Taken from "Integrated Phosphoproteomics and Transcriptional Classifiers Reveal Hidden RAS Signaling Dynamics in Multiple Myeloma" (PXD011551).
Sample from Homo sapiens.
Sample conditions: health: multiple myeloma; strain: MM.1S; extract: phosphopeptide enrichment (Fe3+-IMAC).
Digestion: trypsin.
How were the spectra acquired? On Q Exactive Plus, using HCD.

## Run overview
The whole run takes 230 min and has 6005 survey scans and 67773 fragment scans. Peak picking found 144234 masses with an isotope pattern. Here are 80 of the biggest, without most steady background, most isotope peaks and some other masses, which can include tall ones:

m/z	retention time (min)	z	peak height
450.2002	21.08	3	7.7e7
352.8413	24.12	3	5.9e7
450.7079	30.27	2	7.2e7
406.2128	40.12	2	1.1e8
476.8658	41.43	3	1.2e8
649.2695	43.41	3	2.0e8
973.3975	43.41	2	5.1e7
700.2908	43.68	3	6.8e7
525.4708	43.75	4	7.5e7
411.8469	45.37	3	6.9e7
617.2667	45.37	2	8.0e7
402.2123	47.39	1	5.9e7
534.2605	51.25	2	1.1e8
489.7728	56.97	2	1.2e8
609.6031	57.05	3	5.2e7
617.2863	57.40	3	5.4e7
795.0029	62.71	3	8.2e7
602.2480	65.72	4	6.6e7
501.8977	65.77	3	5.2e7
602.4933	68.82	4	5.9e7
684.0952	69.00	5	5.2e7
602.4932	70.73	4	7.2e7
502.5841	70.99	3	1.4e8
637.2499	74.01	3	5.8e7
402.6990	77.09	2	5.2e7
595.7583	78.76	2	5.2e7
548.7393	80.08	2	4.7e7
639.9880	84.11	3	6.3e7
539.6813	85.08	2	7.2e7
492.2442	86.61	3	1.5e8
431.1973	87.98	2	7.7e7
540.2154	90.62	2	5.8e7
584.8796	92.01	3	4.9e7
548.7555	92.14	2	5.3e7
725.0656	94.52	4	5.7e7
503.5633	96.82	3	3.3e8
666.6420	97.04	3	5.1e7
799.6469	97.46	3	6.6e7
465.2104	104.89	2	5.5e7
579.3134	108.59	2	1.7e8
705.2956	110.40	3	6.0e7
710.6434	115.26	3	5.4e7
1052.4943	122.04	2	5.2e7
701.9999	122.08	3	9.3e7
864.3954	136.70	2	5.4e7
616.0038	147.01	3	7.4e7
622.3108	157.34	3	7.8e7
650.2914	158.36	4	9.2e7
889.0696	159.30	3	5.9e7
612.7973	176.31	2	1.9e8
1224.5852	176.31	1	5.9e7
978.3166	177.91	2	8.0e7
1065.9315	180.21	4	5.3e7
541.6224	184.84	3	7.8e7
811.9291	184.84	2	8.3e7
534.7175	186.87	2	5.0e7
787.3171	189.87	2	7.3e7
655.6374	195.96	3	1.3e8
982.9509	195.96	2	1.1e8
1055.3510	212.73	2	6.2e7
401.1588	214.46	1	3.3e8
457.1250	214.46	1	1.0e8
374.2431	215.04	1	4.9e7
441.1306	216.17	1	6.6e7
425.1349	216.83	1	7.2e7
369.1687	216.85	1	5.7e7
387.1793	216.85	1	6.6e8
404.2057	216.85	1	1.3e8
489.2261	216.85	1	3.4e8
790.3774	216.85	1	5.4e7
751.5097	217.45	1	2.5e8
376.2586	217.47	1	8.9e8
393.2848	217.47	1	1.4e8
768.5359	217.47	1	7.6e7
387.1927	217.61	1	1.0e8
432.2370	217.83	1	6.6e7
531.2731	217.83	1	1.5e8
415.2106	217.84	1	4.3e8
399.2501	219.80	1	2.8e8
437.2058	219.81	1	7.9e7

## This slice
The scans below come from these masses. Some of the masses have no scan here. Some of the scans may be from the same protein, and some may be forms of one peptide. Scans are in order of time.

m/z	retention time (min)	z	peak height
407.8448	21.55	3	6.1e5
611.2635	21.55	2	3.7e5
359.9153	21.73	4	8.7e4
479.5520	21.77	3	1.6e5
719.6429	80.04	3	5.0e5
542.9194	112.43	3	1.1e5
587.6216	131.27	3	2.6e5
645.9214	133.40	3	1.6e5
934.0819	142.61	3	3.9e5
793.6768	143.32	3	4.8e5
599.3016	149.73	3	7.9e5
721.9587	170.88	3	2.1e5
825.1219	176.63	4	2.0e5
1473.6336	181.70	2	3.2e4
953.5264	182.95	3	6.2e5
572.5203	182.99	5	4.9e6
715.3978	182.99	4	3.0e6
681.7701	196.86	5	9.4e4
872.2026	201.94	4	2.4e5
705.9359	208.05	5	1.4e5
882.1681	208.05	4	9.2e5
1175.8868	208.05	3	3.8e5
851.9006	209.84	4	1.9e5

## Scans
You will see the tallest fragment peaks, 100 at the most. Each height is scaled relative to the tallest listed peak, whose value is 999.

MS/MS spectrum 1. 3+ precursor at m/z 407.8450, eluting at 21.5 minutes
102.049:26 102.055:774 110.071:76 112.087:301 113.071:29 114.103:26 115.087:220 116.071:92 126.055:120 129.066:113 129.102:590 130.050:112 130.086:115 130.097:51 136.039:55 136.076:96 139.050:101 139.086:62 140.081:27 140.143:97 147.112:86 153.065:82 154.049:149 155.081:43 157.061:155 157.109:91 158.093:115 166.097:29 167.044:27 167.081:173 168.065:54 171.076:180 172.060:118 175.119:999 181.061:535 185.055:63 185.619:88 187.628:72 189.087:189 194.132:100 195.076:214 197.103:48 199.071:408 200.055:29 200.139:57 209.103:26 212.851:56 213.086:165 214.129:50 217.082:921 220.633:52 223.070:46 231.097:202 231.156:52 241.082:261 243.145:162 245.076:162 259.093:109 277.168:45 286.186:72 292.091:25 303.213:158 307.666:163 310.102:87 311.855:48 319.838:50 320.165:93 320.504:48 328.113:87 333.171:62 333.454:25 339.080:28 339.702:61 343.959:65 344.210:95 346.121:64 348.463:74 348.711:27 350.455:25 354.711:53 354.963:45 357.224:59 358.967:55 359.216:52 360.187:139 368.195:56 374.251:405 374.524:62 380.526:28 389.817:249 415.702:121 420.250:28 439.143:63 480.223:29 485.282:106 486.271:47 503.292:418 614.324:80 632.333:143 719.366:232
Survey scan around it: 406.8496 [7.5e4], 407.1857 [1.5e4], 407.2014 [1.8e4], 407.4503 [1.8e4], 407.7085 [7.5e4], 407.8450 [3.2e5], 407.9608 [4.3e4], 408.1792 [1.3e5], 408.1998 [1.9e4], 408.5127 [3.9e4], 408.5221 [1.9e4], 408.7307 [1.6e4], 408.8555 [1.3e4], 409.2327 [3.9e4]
Candidate sequences:
- DEEESEEAKR, probability 99%
Assigned peaks: 102.055 [immonium E], 112.087 [immonium R-NH3], 157.109 [y1-H2O], 158.093 [y1-NH3], 175.119 [y1], 187.628 [y3 2+], 217.082 [a2], 243.145 [y4-H2O 2+], 245.076 [b2], 286.186 [y2-NH3], 303.213 [y2], 307.666 [y5-H2O 2+], 346.121 [a3], 357.224 [y3-NH3], 360.187 [y6 2+], 374.251 [y3], 415.702 [y7-H2O 2+], 480.223 [y8-H2O 2+], 485.282 [y4-H2O], 486.271 [y4-NH3], 503.292 [y4], 614.324 [y5-H2O], 632.333 [y5], 719.366 [y6]

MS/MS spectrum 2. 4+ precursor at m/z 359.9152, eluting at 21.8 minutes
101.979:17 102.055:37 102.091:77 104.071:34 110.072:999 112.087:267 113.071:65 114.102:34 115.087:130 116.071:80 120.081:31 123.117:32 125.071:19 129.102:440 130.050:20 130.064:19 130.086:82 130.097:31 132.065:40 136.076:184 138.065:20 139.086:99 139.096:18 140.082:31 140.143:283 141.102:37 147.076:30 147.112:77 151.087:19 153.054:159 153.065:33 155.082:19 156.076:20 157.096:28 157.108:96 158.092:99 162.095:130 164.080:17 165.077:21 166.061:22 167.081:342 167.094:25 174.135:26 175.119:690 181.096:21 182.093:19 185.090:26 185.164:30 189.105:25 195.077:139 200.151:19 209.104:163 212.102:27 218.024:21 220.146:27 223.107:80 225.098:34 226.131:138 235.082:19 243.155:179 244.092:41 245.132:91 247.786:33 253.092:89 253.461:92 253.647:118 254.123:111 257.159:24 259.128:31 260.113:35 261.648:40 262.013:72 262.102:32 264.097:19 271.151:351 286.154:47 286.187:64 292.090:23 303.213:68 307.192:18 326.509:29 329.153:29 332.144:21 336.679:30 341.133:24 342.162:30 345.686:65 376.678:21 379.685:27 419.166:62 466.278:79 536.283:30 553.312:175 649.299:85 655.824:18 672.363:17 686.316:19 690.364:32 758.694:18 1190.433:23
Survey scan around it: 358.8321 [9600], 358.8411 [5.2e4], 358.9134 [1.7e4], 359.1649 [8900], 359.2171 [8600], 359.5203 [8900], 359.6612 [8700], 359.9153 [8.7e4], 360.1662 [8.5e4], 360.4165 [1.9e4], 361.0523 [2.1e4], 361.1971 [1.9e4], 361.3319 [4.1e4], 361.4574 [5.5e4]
Candidate sequences:
- RNPS[Phospho]PDHSYKR, probability 99%
Assigned peaks: 110.072 [immonium H], 112.087 [immonium R-NH3], 136.076 [immonium Y], 157.108 [y1-H2O], 158.092 [y1-NH3], 175.119 [y1], 243.155 [a2], 254.123 [b2-NH3], 271.151 [b2], 286.187 [y2-NH3], 303.213 [y2], 336.679 [y5-H2O 2+], 345.686 [y5 2+], 466.278 [y3], 536.283 [y4-NH3], 553.312 [y4], 649.299 [b6-H3PO4], 672.363 [y5-H2O], 690.364 [y5]

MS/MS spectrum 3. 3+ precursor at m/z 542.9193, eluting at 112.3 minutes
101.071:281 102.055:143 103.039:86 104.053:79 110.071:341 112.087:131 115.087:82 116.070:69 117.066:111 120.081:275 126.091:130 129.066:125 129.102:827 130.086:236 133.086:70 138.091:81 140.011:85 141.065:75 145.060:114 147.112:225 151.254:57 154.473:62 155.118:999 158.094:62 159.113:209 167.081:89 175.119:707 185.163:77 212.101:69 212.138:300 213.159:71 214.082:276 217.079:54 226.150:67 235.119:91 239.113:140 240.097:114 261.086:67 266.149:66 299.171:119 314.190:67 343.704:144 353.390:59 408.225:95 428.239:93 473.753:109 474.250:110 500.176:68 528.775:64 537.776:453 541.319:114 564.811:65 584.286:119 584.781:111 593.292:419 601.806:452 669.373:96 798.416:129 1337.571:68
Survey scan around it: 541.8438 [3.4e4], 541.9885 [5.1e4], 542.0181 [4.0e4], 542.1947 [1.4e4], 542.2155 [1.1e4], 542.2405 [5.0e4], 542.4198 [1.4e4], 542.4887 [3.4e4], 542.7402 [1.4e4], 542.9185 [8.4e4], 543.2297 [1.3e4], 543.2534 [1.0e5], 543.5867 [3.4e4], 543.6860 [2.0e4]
Candidate sequences:
- SGS[Phospho]IQQMEQLNRR, probability 85%
- S[Phospho]GSIQQMEQLNRR, probability 15%
These differ only in where the modification sits.
Assigned peaks (top candidate): 101.071 [immonium Q], 102.055 [immonium E], 104.053 [immonium M], 112.087 [immonium R-NH3], 117.066 [a2], 145.060 [b2], 158.094 [y1-NH3], 175.119 [y1], 214.082 [b3-H3PO4], 314.190 [y2-NH3], 343.704 [y5 2+], 408.225 [y6 2+], 428.239 [y3-NH3], 473.753 [y7 2+], 474.250 [y7 2+ M+1], 528.775 [y8-H2O 2+], 537.776 [y8 2+], 541.319 [y4-NH3], 593.292 [y9-NH3 2+], 601.806 [y9 2+], 669.373 [y5-NH3], 798.416 [y6-NH3]

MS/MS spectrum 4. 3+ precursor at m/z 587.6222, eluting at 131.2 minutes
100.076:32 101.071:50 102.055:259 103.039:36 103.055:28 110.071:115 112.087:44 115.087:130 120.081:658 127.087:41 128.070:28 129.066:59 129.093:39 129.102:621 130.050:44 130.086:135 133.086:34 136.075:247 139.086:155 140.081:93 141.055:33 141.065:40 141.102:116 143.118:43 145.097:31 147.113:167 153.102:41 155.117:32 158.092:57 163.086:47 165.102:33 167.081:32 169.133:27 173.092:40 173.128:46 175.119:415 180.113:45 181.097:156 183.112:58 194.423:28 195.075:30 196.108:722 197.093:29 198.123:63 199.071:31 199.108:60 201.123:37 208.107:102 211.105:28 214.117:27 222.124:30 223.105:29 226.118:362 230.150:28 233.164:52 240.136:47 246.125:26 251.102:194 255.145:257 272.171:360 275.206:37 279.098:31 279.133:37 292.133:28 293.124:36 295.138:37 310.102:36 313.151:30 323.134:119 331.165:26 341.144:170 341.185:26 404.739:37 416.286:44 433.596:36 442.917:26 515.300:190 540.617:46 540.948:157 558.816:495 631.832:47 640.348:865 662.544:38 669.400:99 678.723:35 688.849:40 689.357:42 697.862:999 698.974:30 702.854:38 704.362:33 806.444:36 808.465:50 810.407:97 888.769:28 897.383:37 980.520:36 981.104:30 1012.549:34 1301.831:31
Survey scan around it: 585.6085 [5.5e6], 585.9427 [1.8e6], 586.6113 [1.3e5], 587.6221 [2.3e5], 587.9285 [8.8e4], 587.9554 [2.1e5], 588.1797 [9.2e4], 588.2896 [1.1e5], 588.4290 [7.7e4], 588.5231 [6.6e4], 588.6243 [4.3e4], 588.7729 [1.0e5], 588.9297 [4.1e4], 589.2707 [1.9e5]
Candidate sequences:
- AS[Phospho]KDYSGFRGNIIPR, probability 99%
Assigned peaks: 112.087 [immonium R-NH3], 120.081 [immonium F], 136.075 [immonium Y], 141.065 [b2-H3PO4], 158.092 [y1-NH3], 175.119 [y1], 251.102 [YS internal], 255.145 [y2-NH3], 272.171 [y2], 279.098 [DY internal], 404.739 [y7-NH3 2+], 515.300 [y9 2+], 558.816 [y10 2+], 631.832 [y11-NH3 2+], 640.348 [y11 2+], 669.400 [y6], 697.862 [y12 2+]

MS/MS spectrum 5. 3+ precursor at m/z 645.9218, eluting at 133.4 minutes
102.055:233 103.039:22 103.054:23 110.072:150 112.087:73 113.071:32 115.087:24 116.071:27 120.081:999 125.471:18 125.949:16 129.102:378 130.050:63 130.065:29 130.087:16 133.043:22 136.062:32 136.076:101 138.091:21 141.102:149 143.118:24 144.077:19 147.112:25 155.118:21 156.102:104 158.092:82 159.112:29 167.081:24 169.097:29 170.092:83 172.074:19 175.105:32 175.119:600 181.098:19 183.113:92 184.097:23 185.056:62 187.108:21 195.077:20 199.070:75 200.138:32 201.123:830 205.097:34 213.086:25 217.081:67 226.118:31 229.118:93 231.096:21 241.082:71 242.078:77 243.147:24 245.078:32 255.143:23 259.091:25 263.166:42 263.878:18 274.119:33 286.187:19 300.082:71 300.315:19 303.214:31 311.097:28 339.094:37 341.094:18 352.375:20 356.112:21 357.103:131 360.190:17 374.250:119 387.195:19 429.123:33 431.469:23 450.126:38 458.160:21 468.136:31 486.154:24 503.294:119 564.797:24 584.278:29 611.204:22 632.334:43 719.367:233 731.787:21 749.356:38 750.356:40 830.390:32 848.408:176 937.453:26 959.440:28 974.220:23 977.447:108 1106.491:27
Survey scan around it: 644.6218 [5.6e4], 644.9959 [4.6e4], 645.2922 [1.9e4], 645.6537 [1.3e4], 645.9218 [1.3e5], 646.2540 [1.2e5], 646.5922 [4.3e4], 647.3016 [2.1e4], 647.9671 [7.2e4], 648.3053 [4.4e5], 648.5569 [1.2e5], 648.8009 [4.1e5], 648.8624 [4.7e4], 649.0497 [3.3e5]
Relative to scan 1, this peptide measures about 714.23 Da heavier. The peaks in common include that scan's y1, y2, y3, y4, y5, y6 and y6 2+.
Candidate sequences:
- DLFGS[Phospho]DDEEESEEAKR, probability 99%
Assigned peaks: 102.055 [immonium E], 112.087 [immonium R-NH3], 120.081 [immonium F], 158.092 [y1-NH3], 175.119 [y1], 199.070 [ES-H2O internal], 200.138 [AK internal], 201.123 [a2], 205.097 [FG internal], 217.081 [ES internal], 229.118 [b2], 231.096 [EE-CO internal], 241.082 [EE-H2O internal], 243.147 [y4-H2O 2+], 245.078 [DE internal], 259.091 [EE internal], 286.187 [y2-NH3], 303.214 [y2], 360.190 [y6 2+], 374.250 [y3], 503.294 [y4], 632.334 [y5], 719.367 [y6], 830.390 [y7-H2O], 848.408 [y7], 959.440 [y8-H2O], 977.447 [y8], 1106.491 [y9]

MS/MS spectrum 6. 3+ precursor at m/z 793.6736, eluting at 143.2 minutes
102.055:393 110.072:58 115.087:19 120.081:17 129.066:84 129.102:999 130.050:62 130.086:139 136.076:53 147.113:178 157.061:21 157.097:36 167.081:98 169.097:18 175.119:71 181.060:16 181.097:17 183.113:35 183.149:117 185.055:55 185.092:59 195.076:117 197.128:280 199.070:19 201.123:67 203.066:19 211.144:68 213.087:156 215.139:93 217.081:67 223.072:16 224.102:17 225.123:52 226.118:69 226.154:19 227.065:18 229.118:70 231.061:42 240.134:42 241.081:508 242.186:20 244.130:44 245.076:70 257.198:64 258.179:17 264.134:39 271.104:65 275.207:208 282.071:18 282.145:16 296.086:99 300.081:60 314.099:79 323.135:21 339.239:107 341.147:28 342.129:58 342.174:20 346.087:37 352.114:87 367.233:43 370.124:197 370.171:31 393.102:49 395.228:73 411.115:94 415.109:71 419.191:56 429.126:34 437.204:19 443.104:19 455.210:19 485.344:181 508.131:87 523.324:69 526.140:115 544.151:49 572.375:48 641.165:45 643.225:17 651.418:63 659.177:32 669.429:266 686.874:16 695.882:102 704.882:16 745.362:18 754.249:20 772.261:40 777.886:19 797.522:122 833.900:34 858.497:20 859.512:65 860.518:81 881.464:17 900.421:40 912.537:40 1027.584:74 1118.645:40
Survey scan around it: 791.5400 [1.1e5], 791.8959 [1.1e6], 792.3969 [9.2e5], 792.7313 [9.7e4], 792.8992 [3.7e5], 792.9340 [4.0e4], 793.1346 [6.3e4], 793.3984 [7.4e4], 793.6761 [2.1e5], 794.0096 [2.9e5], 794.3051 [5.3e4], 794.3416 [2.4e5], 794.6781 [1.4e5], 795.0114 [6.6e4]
Candidate sequences:
- [Gln->pyro-Glu]-QEEIDES[Phospho]DDDLDDKPSPIKK, probability 99%
Assigned peaks: 102.055 [immonium E], 129.102 [y1-H2O], 130.086 [y1-NH3], 147.113 [y1], 213.087 [a2], 223.072 [b2-H2O], 241.081 [b2], 257.198 [y2-H2O], 258.179 [y2-NH3], 264.134 [PSP-H2O internal], 275.207 [y2], 282.145 [PSP internal], 339.239 [PIK internal], 342.129 [a3], 346.087 [DDD internal], 352.114 [b3-H2O], 370.124 [b3], 395.228 [PSPI internal], 485.344 [y4], 523.324 [PSPIK internal], 572.375 [y5], 651.418 [y6-H2O], 669.429 [y6], 777.886 [y14-H3PO4 2+], 797.522 [y7], 1027.584 [y9]

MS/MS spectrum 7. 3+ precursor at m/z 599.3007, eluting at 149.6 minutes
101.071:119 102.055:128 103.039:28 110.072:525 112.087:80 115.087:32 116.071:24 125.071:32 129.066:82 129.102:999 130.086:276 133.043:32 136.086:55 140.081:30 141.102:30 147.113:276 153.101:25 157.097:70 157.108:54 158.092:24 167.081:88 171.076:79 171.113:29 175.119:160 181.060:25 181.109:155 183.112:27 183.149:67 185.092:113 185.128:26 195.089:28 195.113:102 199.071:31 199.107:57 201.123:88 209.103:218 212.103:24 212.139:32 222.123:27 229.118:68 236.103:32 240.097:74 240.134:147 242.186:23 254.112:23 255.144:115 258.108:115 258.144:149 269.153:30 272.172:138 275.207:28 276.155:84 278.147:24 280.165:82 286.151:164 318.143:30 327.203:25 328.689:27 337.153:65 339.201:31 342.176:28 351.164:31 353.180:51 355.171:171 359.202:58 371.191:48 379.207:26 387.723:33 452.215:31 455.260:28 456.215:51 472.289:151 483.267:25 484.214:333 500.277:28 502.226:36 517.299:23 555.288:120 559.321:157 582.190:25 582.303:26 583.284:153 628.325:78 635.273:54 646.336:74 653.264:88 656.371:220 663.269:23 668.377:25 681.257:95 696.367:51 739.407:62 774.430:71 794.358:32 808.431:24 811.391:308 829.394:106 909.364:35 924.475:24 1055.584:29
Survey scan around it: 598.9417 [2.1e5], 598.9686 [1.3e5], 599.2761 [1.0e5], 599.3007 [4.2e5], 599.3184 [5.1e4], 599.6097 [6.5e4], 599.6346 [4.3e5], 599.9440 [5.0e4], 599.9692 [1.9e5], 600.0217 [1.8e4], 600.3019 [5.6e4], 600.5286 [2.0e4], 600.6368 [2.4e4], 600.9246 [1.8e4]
Candidate sequences:
- RES[Phospho]EVLDLKEQLEK, probability 99%
Assigned peaks: 101.071 [immonium Q], 102.055 [immonium E], 112.087 [immonium R-NH3], 129.102 [y1-H2O], 130.086 [y1-NH3], 147.113 [y1], 258.144 [y2-H2O], 276.155 [y2], 286.151 [b2], 353.180 [EQL-H2O internal], 355.171 [b3-H3PO4], 371.191 [EQL internal], 379.207 [y6-NH3 2+], 387.723 [y6 2+], 484.214 [b4-H3PO4], 500.277 [y4-NH3], 517.299 [y4], 582.190 [b4], 583.284 [b5-H3PO4], 628.325 [y5-H2O], 646.336 [y5], 653.264 [a5], 681.257 [b5], 696.367 [b6-H3PO4], 774.430 [y6], 794.358 [b6], 811.391 [b7-H3PO4], 909.364 [b7], 924.475 [b8-H3PO4]

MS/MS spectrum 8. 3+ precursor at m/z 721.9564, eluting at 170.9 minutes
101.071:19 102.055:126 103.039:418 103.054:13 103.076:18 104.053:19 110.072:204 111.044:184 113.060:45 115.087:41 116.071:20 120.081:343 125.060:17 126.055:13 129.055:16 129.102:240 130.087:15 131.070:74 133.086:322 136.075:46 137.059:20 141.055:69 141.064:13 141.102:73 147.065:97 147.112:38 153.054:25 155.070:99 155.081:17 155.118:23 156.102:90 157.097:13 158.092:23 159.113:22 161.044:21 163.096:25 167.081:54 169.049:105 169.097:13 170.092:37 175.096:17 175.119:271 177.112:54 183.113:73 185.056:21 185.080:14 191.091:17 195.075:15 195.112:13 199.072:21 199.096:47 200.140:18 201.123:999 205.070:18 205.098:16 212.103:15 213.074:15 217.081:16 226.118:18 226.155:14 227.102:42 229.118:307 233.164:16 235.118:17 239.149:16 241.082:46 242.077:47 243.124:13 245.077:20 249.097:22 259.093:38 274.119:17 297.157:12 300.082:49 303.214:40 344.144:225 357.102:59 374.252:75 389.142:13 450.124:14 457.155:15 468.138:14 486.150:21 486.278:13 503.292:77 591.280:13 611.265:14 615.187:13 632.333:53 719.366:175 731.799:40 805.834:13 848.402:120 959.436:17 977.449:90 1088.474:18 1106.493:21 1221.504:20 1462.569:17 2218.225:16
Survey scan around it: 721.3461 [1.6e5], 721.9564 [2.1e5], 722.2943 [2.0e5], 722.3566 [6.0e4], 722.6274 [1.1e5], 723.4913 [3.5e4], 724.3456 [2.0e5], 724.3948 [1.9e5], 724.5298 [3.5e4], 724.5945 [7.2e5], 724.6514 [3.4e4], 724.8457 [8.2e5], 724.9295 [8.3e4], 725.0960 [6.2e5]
Relative to scan 5, this peptide measures about 228.10 Da heavier. The peaks in common include scan 5's y2, y3, y4, y5, y6, y7, y8 and y9.
Candidate sequences:
- DIDLFGS[Phospho]DDEEESEEAKR, probability 99%
Assigned peaks: 102.055 [immonium E], 120.081 [immonium F], 158.092 [y1-NH3], 175.119 [y1], 199.072 [ES-H2O internal], 200.140 [AK internal], 201.123 [a2], 205.098 [FG internal], 217.081 [ES internal], 229.118 [b2], 241.082 [EE-H2O internal], 245.077 [DE internal], 259.093 [EE internal], 303.214 [y2], 344.144 [b3], 374.252 [y3], 503.292 [y4], 611.265 [y10 2+], 632.333 [y5], 719.366 [y6], 731.799 [y13-H3PO4 2+], 848.402 [y7], 959.436 [y8-H2O], 977.449 [y8], 1088.474 [y9-H2O], 1106.493 [y9], 1221.504 [y10]

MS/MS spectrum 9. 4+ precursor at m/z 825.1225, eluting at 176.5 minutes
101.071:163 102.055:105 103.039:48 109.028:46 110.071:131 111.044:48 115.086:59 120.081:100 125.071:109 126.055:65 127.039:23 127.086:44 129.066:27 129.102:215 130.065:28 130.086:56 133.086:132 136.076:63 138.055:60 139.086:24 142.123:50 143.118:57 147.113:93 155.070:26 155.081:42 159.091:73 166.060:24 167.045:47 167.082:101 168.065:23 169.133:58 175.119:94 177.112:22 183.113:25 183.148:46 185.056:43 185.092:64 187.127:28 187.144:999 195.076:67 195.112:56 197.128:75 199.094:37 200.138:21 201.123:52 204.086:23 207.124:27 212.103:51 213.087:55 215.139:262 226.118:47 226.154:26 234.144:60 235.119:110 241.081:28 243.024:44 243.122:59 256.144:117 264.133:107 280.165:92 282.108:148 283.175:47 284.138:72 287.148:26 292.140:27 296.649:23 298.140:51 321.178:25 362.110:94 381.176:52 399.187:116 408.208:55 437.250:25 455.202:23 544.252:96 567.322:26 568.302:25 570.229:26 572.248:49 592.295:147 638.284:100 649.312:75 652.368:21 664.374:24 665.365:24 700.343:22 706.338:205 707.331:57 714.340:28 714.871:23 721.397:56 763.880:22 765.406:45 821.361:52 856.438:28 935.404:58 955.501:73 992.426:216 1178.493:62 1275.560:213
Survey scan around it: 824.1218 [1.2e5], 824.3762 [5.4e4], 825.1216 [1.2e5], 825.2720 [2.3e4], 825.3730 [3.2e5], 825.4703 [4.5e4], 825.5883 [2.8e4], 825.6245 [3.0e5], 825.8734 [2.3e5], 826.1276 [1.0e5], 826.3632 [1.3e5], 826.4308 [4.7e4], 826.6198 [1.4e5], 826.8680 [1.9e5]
Candidate sequences:
- TLS[Phospho]DPPS[Phospho]PLPHGPPNKGAVPWGNDGGPSSSSK, probability 85%
Assigned peaks: 101.071 [GA-CO internal], 110.071 [immonium H], 127.086 [GP-CO internal], 129.066 [GA internal], 129.102 [y1-H2O], 130.086 [y1-NH3], 147.113 [y1], 155.081 [GP internal], 159.091 [immonium W], 167.082 [PS-H2O internal], 185.092 [PS internal], 187.144 [a2], 195.112 [PP internal], 197.128 [b2-H2O], 207.124 [PH-CO internal], 212.103 [PN internal], 213.087 [DP internal], 215.139 [b2], 234.144 [y2], 235.119 [PH internal], 256.144 [PW-CO internal], 284.138 [PW internal], 292.140 [PHG internal], 296.649 [y6 2+], 321.178 [y3], 362.110 [PPS[Phospho] internal], 399.187 [b4-H3PO4], 408.208 [y4], 437.250 [PPNK internal], 455.202 [PWGN internal], 567.322 [PNKGAV internal], 570.229 [PWGND internal], 572.248 [PPS[Phospho]PL internal], 592.295 [y6], 638.284 [y13 2+], 649.312 [y7], 706.338 [y8], 707.331 [b20 3+], 714.340 [y15-H2O 2+], 821.361 [y9], 935.404 [y10], 992.426 [y11], 1178.493 [y12], 1275.560 [y13]

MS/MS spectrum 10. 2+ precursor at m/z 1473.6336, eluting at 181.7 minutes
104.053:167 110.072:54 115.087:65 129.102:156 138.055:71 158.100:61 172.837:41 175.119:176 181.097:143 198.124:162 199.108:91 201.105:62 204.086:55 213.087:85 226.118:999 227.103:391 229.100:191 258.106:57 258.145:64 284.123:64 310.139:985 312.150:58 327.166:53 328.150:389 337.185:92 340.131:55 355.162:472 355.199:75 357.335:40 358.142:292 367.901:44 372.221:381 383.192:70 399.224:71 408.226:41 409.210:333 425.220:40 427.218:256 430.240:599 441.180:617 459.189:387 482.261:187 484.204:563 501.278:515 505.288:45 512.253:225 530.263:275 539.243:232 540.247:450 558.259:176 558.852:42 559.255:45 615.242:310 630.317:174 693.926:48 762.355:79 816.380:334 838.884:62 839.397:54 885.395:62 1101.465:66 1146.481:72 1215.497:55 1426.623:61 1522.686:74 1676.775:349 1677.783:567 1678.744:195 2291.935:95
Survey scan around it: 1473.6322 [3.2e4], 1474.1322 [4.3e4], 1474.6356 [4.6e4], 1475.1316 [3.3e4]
Candidate sequences:
- MPETVPQEEMPGPPLNSES[Phospho]GEEAPTGR, probability 85%
- MPETVPQEEMPGPPLNS[Phospho]ESGEEAPTGR, probability 15%
These differ only in where the modification sits.
Assigned peaks (top candidate): 104.053 [immonium M], 175.119 [y1], 201.105 [a2], 229.100 [b2], 310.139 [PET-H2O internal], 327.166 [APTG internal], 328.150 [PET internal], 340.131 [b3-H2O], 355.162 [PQE internal], 358.142 [b3], 427.218 [PETV internal], 430.240 [y4], 441.180 [b4-H2O], 459.189 [b4], 484.204 [PQEE internal], 501.278 [y5], 530.263 [a5], 540.247 [b5-H2O], 558.259 [b5], 615.242 [PQEEM internal], 630.317 [y6], 816.380 [y8], 1146.481 [y21 2+], 1676.775 [y17-H3PO4], 1677.783 [y17-H3PO4 M+1], 2291.935 [y21]

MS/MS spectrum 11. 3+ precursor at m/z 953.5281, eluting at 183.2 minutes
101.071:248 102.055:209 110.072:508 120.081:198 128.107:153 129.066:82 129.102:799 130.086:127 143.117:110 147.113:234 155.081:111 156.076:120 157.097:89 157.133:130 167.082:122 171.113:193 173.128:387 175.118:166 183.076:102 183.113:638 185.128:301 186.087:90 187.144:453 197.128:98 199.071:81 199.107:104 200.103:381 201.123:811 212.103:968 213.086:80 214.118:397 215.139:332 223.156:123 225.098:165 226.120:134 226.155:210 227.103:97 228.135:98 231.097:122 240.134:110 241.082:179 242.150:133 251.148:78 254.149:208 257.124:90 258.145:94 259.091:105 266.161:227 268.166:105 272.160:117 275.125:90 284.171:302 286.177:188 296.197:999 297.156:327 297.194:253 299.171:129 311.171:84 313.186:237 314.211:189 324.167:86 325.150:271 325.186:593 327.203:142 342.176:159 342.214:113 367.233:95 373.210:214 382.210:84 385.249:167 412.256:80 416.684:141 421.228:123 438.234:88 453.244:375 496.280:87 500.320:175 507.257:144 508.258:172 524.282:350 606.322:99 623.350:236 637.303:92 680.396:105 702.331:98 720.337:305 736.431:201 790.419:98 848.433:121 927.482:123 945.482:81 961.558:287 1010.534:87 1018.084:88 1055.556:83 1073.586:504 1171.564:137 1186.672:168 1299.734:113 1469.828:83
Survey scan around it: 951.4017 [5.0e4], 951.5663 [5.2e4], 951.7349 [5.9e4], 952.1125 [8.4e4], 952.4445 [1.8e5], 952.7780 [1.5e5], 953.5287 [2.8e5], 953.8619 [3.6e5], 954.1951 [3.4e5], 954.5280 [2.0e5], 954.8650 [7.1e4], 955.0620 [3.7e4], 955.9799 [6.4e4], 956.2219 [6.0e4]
Candidate sequences:
- VTIAQGGVLPNIQAVLLPKKT[Phospho]ESHHK, probability 98%
Assigned peaks: 101.071 [immonium Q], 102.055 [immonium E], 110.072 [immonium H], 129.102 [y1-H2O], 130.086 [y1-NH3], 147.113 [y1], 173.128 [a2], 183.113 [b2-H2O], 201.123 [b2], 214.118 [GGV internal], 257.124 [AQG internal], 266.161 [y2-H2O], 268.166 [TIA-H2O internal], 284.171 [y2], 286.177 [TIA internal], 296.197 [b3-H2O], 299.171 [QAV internal], 313.186 [IAQ internal], 314.211 [b3], 325.186 [LPN internal], 327.203 [GGVL internal], 342.176 [QGGV internal], 367.233 [b4-H2O], 385.249 [b4], 412.256 [IQAV internal], 421.228 [y3], 453.244 [PNIQ internal], 496.280 [b5-NH3], 508.258 [y4], 524.282 [PNIQA internal], 623.350 [PNIQAV internal], 637.303 [y5], 720.337 [y6-H3PO4], 848.433 [y7-H3PO4], 961.558 [y17-H3PO4 2+], 1010.534 [y17 2+], 1018.084 [y18-H3PO4 2+], 1073.586 [y9-H3PO4], 1171.564 [y9], 1186.672 [y10-H3PO4], 1299.734 [y11-H3PO4]

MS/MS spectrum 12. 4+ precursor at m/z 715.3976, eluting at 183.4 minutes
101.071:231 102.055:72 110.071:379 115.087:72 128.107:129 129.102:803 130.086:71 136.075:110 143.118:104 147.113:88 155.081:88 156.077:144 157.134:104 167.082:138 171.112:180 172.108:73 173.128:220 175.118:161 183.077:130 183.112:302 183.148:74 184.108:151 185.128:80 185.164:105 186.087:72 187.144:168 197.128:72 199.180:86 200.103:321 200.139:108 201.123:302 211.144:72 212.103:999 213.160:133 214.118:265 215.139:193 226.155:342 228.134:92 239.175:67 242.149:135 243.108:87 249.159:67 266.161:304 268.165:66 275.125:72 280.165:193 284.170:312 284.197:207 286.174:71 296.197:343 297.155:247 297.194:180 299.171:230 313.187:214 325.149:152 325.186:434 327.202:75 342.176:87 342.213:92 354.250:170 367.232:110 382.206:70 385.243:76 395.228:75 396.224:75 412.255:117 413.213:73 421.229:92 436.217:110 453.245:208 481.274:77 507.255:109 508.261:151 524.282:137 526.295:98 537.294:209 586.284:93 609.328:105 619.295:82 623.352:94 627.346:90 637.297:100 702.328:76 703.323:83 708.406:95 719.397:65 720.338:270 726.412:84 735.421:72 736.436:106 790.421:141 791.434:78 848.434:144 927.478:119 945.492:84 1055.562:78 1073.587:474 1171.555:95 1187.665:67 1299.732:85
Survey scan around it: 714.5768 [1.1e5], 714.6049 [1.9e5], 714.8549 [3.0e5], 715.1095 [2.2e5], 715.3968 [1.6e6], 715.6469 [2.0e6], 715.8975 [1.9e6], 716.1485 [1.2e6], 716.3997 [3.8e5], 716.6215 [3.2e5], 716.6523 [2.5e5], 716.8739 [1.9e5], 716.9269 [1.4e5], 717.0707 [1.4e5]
Same neutral mass as scan 11, at another charge and at about the same time. The peaks in common include that scan's b2, b4, y1, y2, y3, y4, y5 and y9.
Candidate sequences:
- VTIAQGGVLPNIQAVLLPKKT[Phospho]ESHHK, probability 95%
Assigned peaks: 101.071 [immonium Q], 102.055 [immonium E], 110.071 [immonium H], 129.102 [y1-H2O], 130.086 [y1-NH3], 147.113 [y1], 173.128 [a2], 183.112 [b2-H2O], 201.123 [b2], 214.118 [GGV internal], 243.108 [QGG internal], 266.161 [y2-H2O], 268.165 [TIA-H2O internal], 284.170 [y2], 284.197 [AVL internal], 286.174 [TIA internal], 296.197 [b3-H2O], 299.171 [QAV internal], 313.187 [IAQ internal], 325.186 [LPN internal], 327.202 [GGVL internal], 342.176 [QGGV internal], 354.250 [PKK internal], 367.232 [b4-H2O], 385.243 [b4], 412.255 [IQAV internal], 421.229 [y3], 453.245 [PNIQ internal], 508.261 [y4], 524.282 [PNIQA internal], 537.294 [y9-H3PO4 2+], 586.284 [y9 2+], 609.328 [b7-H2O], 619.295 [y5-H2O], 623.352 [PNIQAV internal], 627.346 [b7], 637.297 [y5], 708.406 [b8-H2O], 720.338 [y6-H3PO4], 726.412 [b8], 848.434 [y7-H3PO4], 1073.587 [y9-H3PO4], 1171.555 [y9]

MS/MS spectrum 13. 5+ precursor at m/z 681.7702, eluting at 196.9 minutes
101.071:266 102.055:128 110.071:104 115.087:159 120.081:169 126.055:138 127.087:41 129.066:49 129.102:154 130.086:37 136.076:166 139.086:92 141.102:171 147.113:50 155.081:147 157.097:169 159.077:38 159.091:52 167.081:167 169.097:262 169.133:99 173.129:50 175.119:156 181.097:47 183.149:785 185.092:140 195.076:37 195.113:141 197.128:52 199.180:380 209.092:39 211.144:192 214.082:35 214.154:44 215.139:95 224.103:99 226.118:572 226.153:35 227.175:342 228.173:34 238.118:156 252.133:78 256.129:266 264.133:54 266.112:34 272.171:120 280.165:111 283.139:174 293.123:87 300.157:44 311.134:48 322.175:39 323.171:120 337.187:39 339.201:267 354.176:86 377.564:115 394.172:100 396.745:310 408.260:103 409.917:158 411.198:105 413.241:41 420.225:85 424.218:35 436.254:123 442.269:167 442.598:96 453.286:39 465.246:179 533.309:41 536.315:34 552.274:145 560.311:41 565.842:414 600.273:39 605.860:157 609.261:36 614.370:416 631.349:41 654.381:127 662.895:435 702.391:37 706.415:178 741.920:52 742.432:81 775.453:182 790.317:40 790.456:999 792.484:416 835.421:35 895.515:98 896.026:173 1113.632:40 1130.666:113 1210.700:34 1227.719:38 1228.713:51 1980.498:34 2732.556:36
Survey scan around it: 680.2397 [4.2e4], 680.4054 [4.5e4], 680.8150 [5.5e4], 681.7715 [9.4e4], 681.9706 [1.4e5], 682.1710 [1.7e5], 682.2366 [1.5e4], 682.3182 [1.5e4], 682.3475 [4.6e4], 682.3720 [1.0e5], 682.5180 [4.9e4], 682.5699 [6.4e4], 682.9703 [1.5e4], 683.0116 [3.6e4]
Candidate sequences:
- ILEGPQQSLSGS[Phospho]PLQPIPASPPPQIPPGLRPR, probability 50%
- ILEGPQQS[Phospho]LSGSPLQPIPASPPPQIPPGLRPR, probability 20%
- ILEGPQQSLS[Phospho]GSPLQPIPASPPPQIPPGLRPR, probability 20%
These differ only in where the modification sits.
Assigned peaks (top candidate): 101.071 [immonium Q], 102.055 [immonium E], 127.087 [GP-CO internal], 141.102 [PA-CO internal], 155.081 [GP internal], 157.097 [SP-CO internal], 159.077 [AS internal], 167.081 [SP-H2O internal], 169.097 [PA internal], 175.119 [y1], 183.149 [PL-CO internal], 185.092 [SP internal], 195.113 [PP internal], 199.180 [a2], 211.144 [PL internal], 226.118 [PQ internal], 227.175 [b2], 238.118 [PAS-H2O internal], 252.133 [PPG internal], 256.129 [PAS internal], 272.171 [y2], 283.139 [GPQ internal], 300.157 [LEG internal], 323.171 [PPQ internal], 339.201 [PLQ internal], 354.176 [PQQ internal], 377.564 [y10 3+], 396.745 [y7 2+], 409.917 [y11 3+], 411.198 [GPQQ internal], 413.241 [b4], 420.225 [PPPQ internal], 436.254 [PLQP internal], 442.269 [y12 3+], 453.286 [y8 2+], 533.309 [PPPQI internal], 565.842 [y10 2+], 605.860 [y11-NH3 2+], 614.370 [y11 2+], 654.381 [y12-NH3 2+], 662.895 [y12 2+], 706.415 [y13 2+], 741.920 [y14 2+], 775.453 [y7-NH3], 790.456 [y15 2+], 792.484 [y7], 835.421 [b8-H2O], 895.515 [y17 2+], 1130.666 [y10], 1210.700 [y11-NH3], 1227.719 [y11], 1228.713 [y11 M+1]

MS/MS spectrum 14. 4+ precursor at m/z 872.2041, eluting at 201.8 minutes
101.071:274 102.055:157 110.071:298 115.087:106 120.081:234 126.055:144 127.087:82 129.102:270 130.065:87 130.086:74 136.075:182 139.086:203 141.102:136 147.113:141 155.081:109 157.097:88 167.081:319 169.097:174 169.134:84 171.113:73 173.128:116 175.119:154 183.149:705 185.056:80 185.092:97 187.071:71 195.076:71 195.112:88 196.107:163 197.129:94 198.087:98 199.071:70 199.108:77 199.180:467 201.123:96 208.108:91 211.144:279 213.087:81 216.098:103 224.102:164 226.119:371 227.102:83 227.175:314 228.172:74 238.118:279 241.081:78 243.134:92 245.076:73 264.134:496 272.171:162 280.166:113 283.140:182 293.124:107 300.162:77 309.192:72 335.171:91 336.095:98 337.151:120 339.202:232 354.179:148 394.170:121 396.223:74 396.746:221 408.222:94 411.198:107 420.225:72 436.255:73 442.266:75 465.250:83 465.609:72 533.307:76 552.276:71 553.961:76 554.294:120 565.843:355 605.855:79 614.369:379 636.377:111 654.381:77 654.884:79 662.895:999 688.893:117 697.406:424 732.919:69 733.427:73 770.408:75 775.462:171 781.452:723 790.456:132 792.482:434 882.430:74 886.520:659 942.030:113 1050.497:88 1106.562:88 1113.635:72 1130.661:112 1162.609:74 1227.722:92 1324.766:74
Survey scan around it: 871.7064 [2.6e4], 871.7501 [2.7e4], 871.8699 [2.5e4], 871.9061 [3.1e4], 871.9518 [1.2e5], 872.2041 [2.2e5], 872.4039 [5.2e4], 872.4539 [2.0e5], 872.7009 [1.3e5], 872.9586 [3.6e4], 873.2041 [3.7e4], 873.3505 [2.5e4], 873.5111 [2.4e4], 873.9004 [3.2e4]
Candidate sequences:
- ILEGPQQSLSGS[Phospho]PLQPIPAS[Phospho]PPPQIPPGLRPR isolated at M+1, probability 40%
- ILEGPQQS[Phospho]LSGSPLQPIPAS[Phospho]PPPQIPPGLRPR isolated at M+1, probability 30%
- ILEGPQQSLS[Phospho]GSPLQPIPAS[Phospho]PPPQIPPGLRPR isolated at M+1, probability 15%
These differ only in where the modification sits.
Assigned peaks (top candidate): 101.071 [immonium Q], 102.055 [immonium E], 175.119 [y1], 199.180 [a2], 227.175 [b2], 272.171 [y2], 283.140 [GPQ internal], 336.095 [PAS[Phospho] internal], 339.202 [PLQ internal], 354.179 [PQQ internal], 396.746 [y7 2+], 411.198 [GPQQ internal], 420.225 [PPPQ internal], 436.255 [PLQP internal], 442.266 [y12 3+], 533.307 [PPPQI internal], 553.961 [y15 3+], 554.294 [PQQSL internal], 565.843 [y10 2+], 605.855 [y11-NH3 2+], 614.369 [y11 2+], 654.381 [y12-NH3 2+], 654.884 [y12-NH3 2+ M+1], 662.895 [y12 2+], 697.406 [y13-H3PO4 2+], 732.919 [y14-H3PO4 2+], 733.427 [y14-H3PO4 2+ M+1], 775.462 [y7-NH3], 781.452 [y15-H3PO4 2+], 792.482 [y7], 886.520 [y17-H3PO4 2+], 1227.722 [y11]

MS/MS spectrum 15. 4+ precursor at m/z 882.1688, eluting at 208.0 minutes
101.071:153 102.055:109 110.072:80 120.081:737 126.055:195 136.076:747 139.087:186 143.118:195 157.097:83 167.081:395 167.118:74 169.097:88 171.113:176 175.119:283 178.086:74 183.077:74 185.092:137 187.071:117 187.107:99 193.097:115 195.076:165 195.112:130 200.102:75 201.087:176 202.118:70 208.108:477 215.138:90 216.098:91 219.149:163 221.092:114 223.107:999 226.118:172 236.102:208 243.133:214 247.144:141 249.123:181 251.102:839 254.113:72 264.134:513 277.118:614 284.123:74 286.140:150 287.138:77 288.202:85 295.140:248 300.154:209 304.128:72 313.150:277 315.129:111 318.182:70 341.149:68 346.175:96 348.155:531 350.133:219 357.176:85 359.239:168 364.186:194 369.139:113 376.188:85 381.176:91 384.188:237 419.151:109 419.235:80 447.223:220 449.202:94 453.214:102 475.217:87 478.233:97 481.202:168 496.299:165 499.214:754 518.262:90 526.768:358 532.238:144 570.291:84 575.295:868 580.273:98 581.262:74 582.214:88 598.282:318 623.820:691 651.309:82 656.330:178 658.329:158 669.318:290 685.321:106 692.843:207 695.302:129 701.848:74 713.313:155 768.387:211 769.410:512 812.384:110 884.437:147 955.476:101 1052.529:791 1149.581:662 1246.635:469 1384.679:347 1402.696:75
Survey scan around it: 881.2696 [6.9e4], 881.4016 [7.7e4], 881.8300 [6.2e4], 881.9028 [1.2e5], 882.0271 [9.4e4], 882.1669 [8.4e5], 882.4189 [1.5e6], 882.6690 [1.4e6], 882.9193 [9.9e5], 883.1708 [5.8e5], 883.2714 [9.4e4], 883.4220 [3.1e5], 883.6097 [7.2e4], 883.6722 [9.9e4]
Candidate sequences:
- SYIEGYVPSQADVAVFEAVSS[Phospho]PPPADLC[Carbamidomethyl]HALR, probability 95%
- SYIEGYVPSQADVAVFEAVS[Phospho]SPPPADLC[Carbamidomethyl]HALR, probability 5%
These differ only in where the modification sits.
Assigned peaks (top candidate): 101.071 [immonium Q], 102.055 [immonium E], 110.072 [immonium H], 120.081 [immonium F], 136.076 [immonium Y], 143.118 [VA-CO internal], 157.097 [PS-CO internal], 167.081 [PS-H2O internal], 167.118 [PP-CO internal], 169.097 [PA internal], 171.113 [VA internal], 175.119 [y1], 183.077 [EA-H2O internal], 185.092 [PS internal], 187.071 [EG internal], 187.107 [VS internal], 193.097 [GY-CO internal], 195.112 [PP internal], 200.102 [QA internal], 201.087 [EA internal], 215.138 [IE-CO internal], 216.098 [SQ internal], 219.149 [VF-CO internal], 221.092 [GY internal], 223.107 [a2], 243.133 [IE internal], 247.144 [VF internal], 249.123 [FE-CO internal], 251.102 [b2], 277.118 [FE internal], 284.123 [PAD internal], 286.140 [ADV internal], 288.202 [y2], 295.140 [PSQ-H2O internal], 300.154 [IEG internal], 313.150 [PSQ internal], 315.129 [QAD internal], 318.182 [AVF internal], 346.175 [b3-H2O], 348.155 [FEA internal], 350.133 [EGY internal], 357.176 [ADVA internal], 359.239 [y3], 364.186 [b3], 376.188 [VFE internal], 381.176 [PPAD internal], 384.188 [PSQA internal], 447.223 [YVPS internal], 449.202 [EGYV internal], 475.217 [b4-H2O], 496.299 [y4], 499.214 [PSQAD internal], 526.768 [y9 2+], 532.238 [b5-H2O], 575.295 [y10 2+], 598.282 [PSQADV internal], 623.820 [y11 2+], 656.330 [y5], 658.329 [y12-H3PO4 2+], 685.321 [a6], 695.302 [b6-H2O], 701.848 [y13-H3PO4 2+], 713.313 [b6], 769.410 [y6], 812.384 [b7], 884.437 [y7], 955.476 [y8], 1052.529 [y9], 1149.581 [y10], 1246.635 [y11], 1402.696 [y13-H3PO4]

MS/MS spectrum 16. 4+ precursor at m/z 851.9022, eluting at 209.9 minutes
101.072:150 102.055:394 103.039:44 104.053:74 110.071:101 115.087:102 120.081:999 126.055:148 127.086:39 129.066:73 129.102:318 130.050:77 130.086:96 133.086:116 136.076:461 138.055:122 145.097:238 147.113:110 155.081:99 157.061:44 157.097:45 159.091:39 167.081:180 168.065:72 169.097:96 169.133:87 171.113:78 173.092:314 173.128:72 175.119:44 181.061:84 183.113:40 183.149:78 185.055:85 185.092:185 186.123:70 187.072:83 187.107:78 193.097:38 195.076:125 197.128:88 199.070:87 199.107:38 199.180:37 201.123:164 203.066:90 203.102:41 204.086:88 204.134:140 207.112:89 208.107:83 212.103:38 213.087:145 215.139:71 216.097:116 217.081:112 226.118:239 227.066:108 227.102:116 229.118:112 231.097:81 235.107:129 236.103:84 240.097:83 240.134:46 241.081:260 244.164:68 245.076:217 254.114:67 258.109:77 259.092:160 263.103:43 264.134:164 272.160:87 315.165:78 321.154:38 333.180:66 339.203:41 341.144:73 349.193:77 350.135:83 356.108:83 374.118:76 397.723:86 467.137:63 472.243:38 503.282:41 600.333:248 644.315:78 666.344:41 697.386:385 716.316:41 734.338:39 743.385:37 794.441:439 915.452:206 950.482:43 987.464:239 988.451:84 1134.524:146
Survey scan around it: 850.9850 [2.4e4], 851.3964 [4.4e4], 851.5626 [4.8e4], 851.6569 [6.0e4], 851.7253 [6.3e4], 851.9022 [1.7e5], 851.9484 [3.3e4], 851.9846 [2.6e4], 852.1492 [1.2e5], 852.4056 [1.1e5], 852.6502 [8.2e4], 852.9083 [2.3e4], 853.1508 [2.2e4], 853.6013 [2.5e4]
Candidate sequences:
- TAVEKDVEDFIT[Phospho]TSFDSQETLSSPPPGLEGK, probability 15%
- TAVEKDVEDFITTSFDSQETLSS[Phospho]PPPGLEGK, probability 15%
- TAVEKDVEDFITTS[Phospho]FDSQETLSSPPPGLEGK, probability 15%
- TAVEKDVEDFITTSFDSQETLS[Phospho]SPPPGLEGK, probability 15%
These differ only in where the modification sits.
Assigned peaks (top candidate): 101.072 [immonium Q], 102.055 [immonium E], 120.081 [immonium F], 129.102 [y1-H2O], 130.086 [y1-NH3], 145.097 [a2], 147.113 [y1], 155.081 [b2-H2O], 173.092 [b2], 186.123 [y2-H2O], 187.107 [y2-NH3], 204.134 [y2], 244.164 [a3], 272.160 [b3], 315.165 [y3-H2O], 333.180 [y3], 349.193 [y7 2+], 350.135 [SFD internal], 397.723 [y8 2+], 472.243 [VEKD internal], 503.282 [y5], 600.333 [y6], 697.386 [y7], 743.385 [b7], 794.441 [y8], 987.464 [b9], 1134.524 [b10]

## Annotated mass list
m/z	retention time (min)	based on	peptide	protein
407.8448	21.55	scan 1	DEEESEEAKR	EEF1B2
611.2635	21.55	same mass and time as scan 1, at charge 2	DEEESEEAKR	EEF1B2
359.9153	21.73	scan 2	RNPS[Phospho]PDHSYKR	ZRSR2
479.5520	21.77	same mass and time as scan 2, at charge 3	RNPS[Phospho]PDHSYKR	ZRSR2
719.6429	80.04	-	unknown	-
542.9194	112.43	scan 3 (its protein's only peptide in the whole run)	SGS[Phospho]IQQMEQLNRR (site uncertain)	HECW1 (rests on one peptide)
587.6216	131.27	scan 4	AS[Phospho]KDYSGFRGNIIPR	LARP4
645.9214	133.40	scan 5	DLFGS[Phospho]DDEEESEEAKR	EEF1B2
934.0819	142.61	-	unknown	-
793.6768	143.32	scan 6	[Gln->pyro-Glu]-QEEIDES[Phospho]DDDLDDKPSPIKK	ASAP1
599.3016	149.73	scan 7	RES[Phospho]EVLDLKEQLEK	PCNT
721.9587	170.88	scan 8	DIDLFGS[Phospho]DDEEESEEAKR	EEF1B2
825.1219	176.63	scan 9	TLS[Phospho]DPPS[Phospho]PLPHGPPNKGAVPWGNDGGPSSSSK	ASAP1
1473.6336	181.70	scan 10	MPETVPQEEMPGPPLNSES[Phospho]GEEAPTGR (site uncertain)	POLR1G
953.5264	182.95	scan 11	VTIAQGGVLPNIQAVLLPKKT[Phospho]ESHHK	H2AC7 (or a close relative)
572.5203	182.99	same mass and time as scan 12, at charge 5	VTIAQGGVLPNIQAVLLPKKT[Phospho]ESHHK	H2AC7 (or a close relative)
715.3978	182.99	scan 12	VTIAQGGVLPNIQAVLLPKKT[Phospho]ESHHK	H2AC7 (or a close relative)
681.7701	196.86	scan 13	ILEGPQQSLSGS[Phospho]PLQPIPASPPPQIPPGLRPR (site uncertain)	POLR1G
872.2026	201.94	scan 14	ILEGPQQSLSGS[Phospho]PLQPIPAS[Phospho]PPPQIPPGLRPR isolated at M+1 (site uncertain)	POLR1G
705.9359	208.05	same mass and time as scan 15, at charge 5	SYIEGYVPSQADVAVFEAVSS[Phospho]PPPADLC[Carbamidomethyl]HALR (site uncertain)	EEF1B2
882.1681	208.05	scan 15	SYIEGYVPSQADVAVFEAVSS[Phospho]PPPADLC[Carbamidomethyl]HALR (site uncertain)	EEF1B2
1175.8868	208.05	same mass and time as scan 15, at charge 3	SYIEGYVPSQADVAVFEAVSS[Phospho]PPPADLC[Carbamidomethyl]HALR (site uncertain)	EEF1B2
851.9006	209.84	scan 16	TAVEKDVEDFIT[Phospho]TSFDSQETLSSPPPGLEGK (only a guess)	PCNT, if the peptide is right

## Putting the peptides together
- Scans 1, 5, 8 and 15: 4 peptides of Elongation factor 1-beta (EEF1B2, P24534). These scans cover residues 23-54 and 100-117 of its 225 residues.
- Scans 6 and 9: 2 peptides of Arf-GAP with SH3 domain, ANK repeat and PH domain-containing protein 1 (ASAP1, Q9ULH1). These scans cover residues 711-730 and 837-868 of its 1129 residues.
- Scans 10, 13 and 14: 2 peptides of DNA-directed RNA polymerase I subunit RPA34 (POLR1G, O15446). These scans cover residues 117-148 and 472-498 of its 510 residues.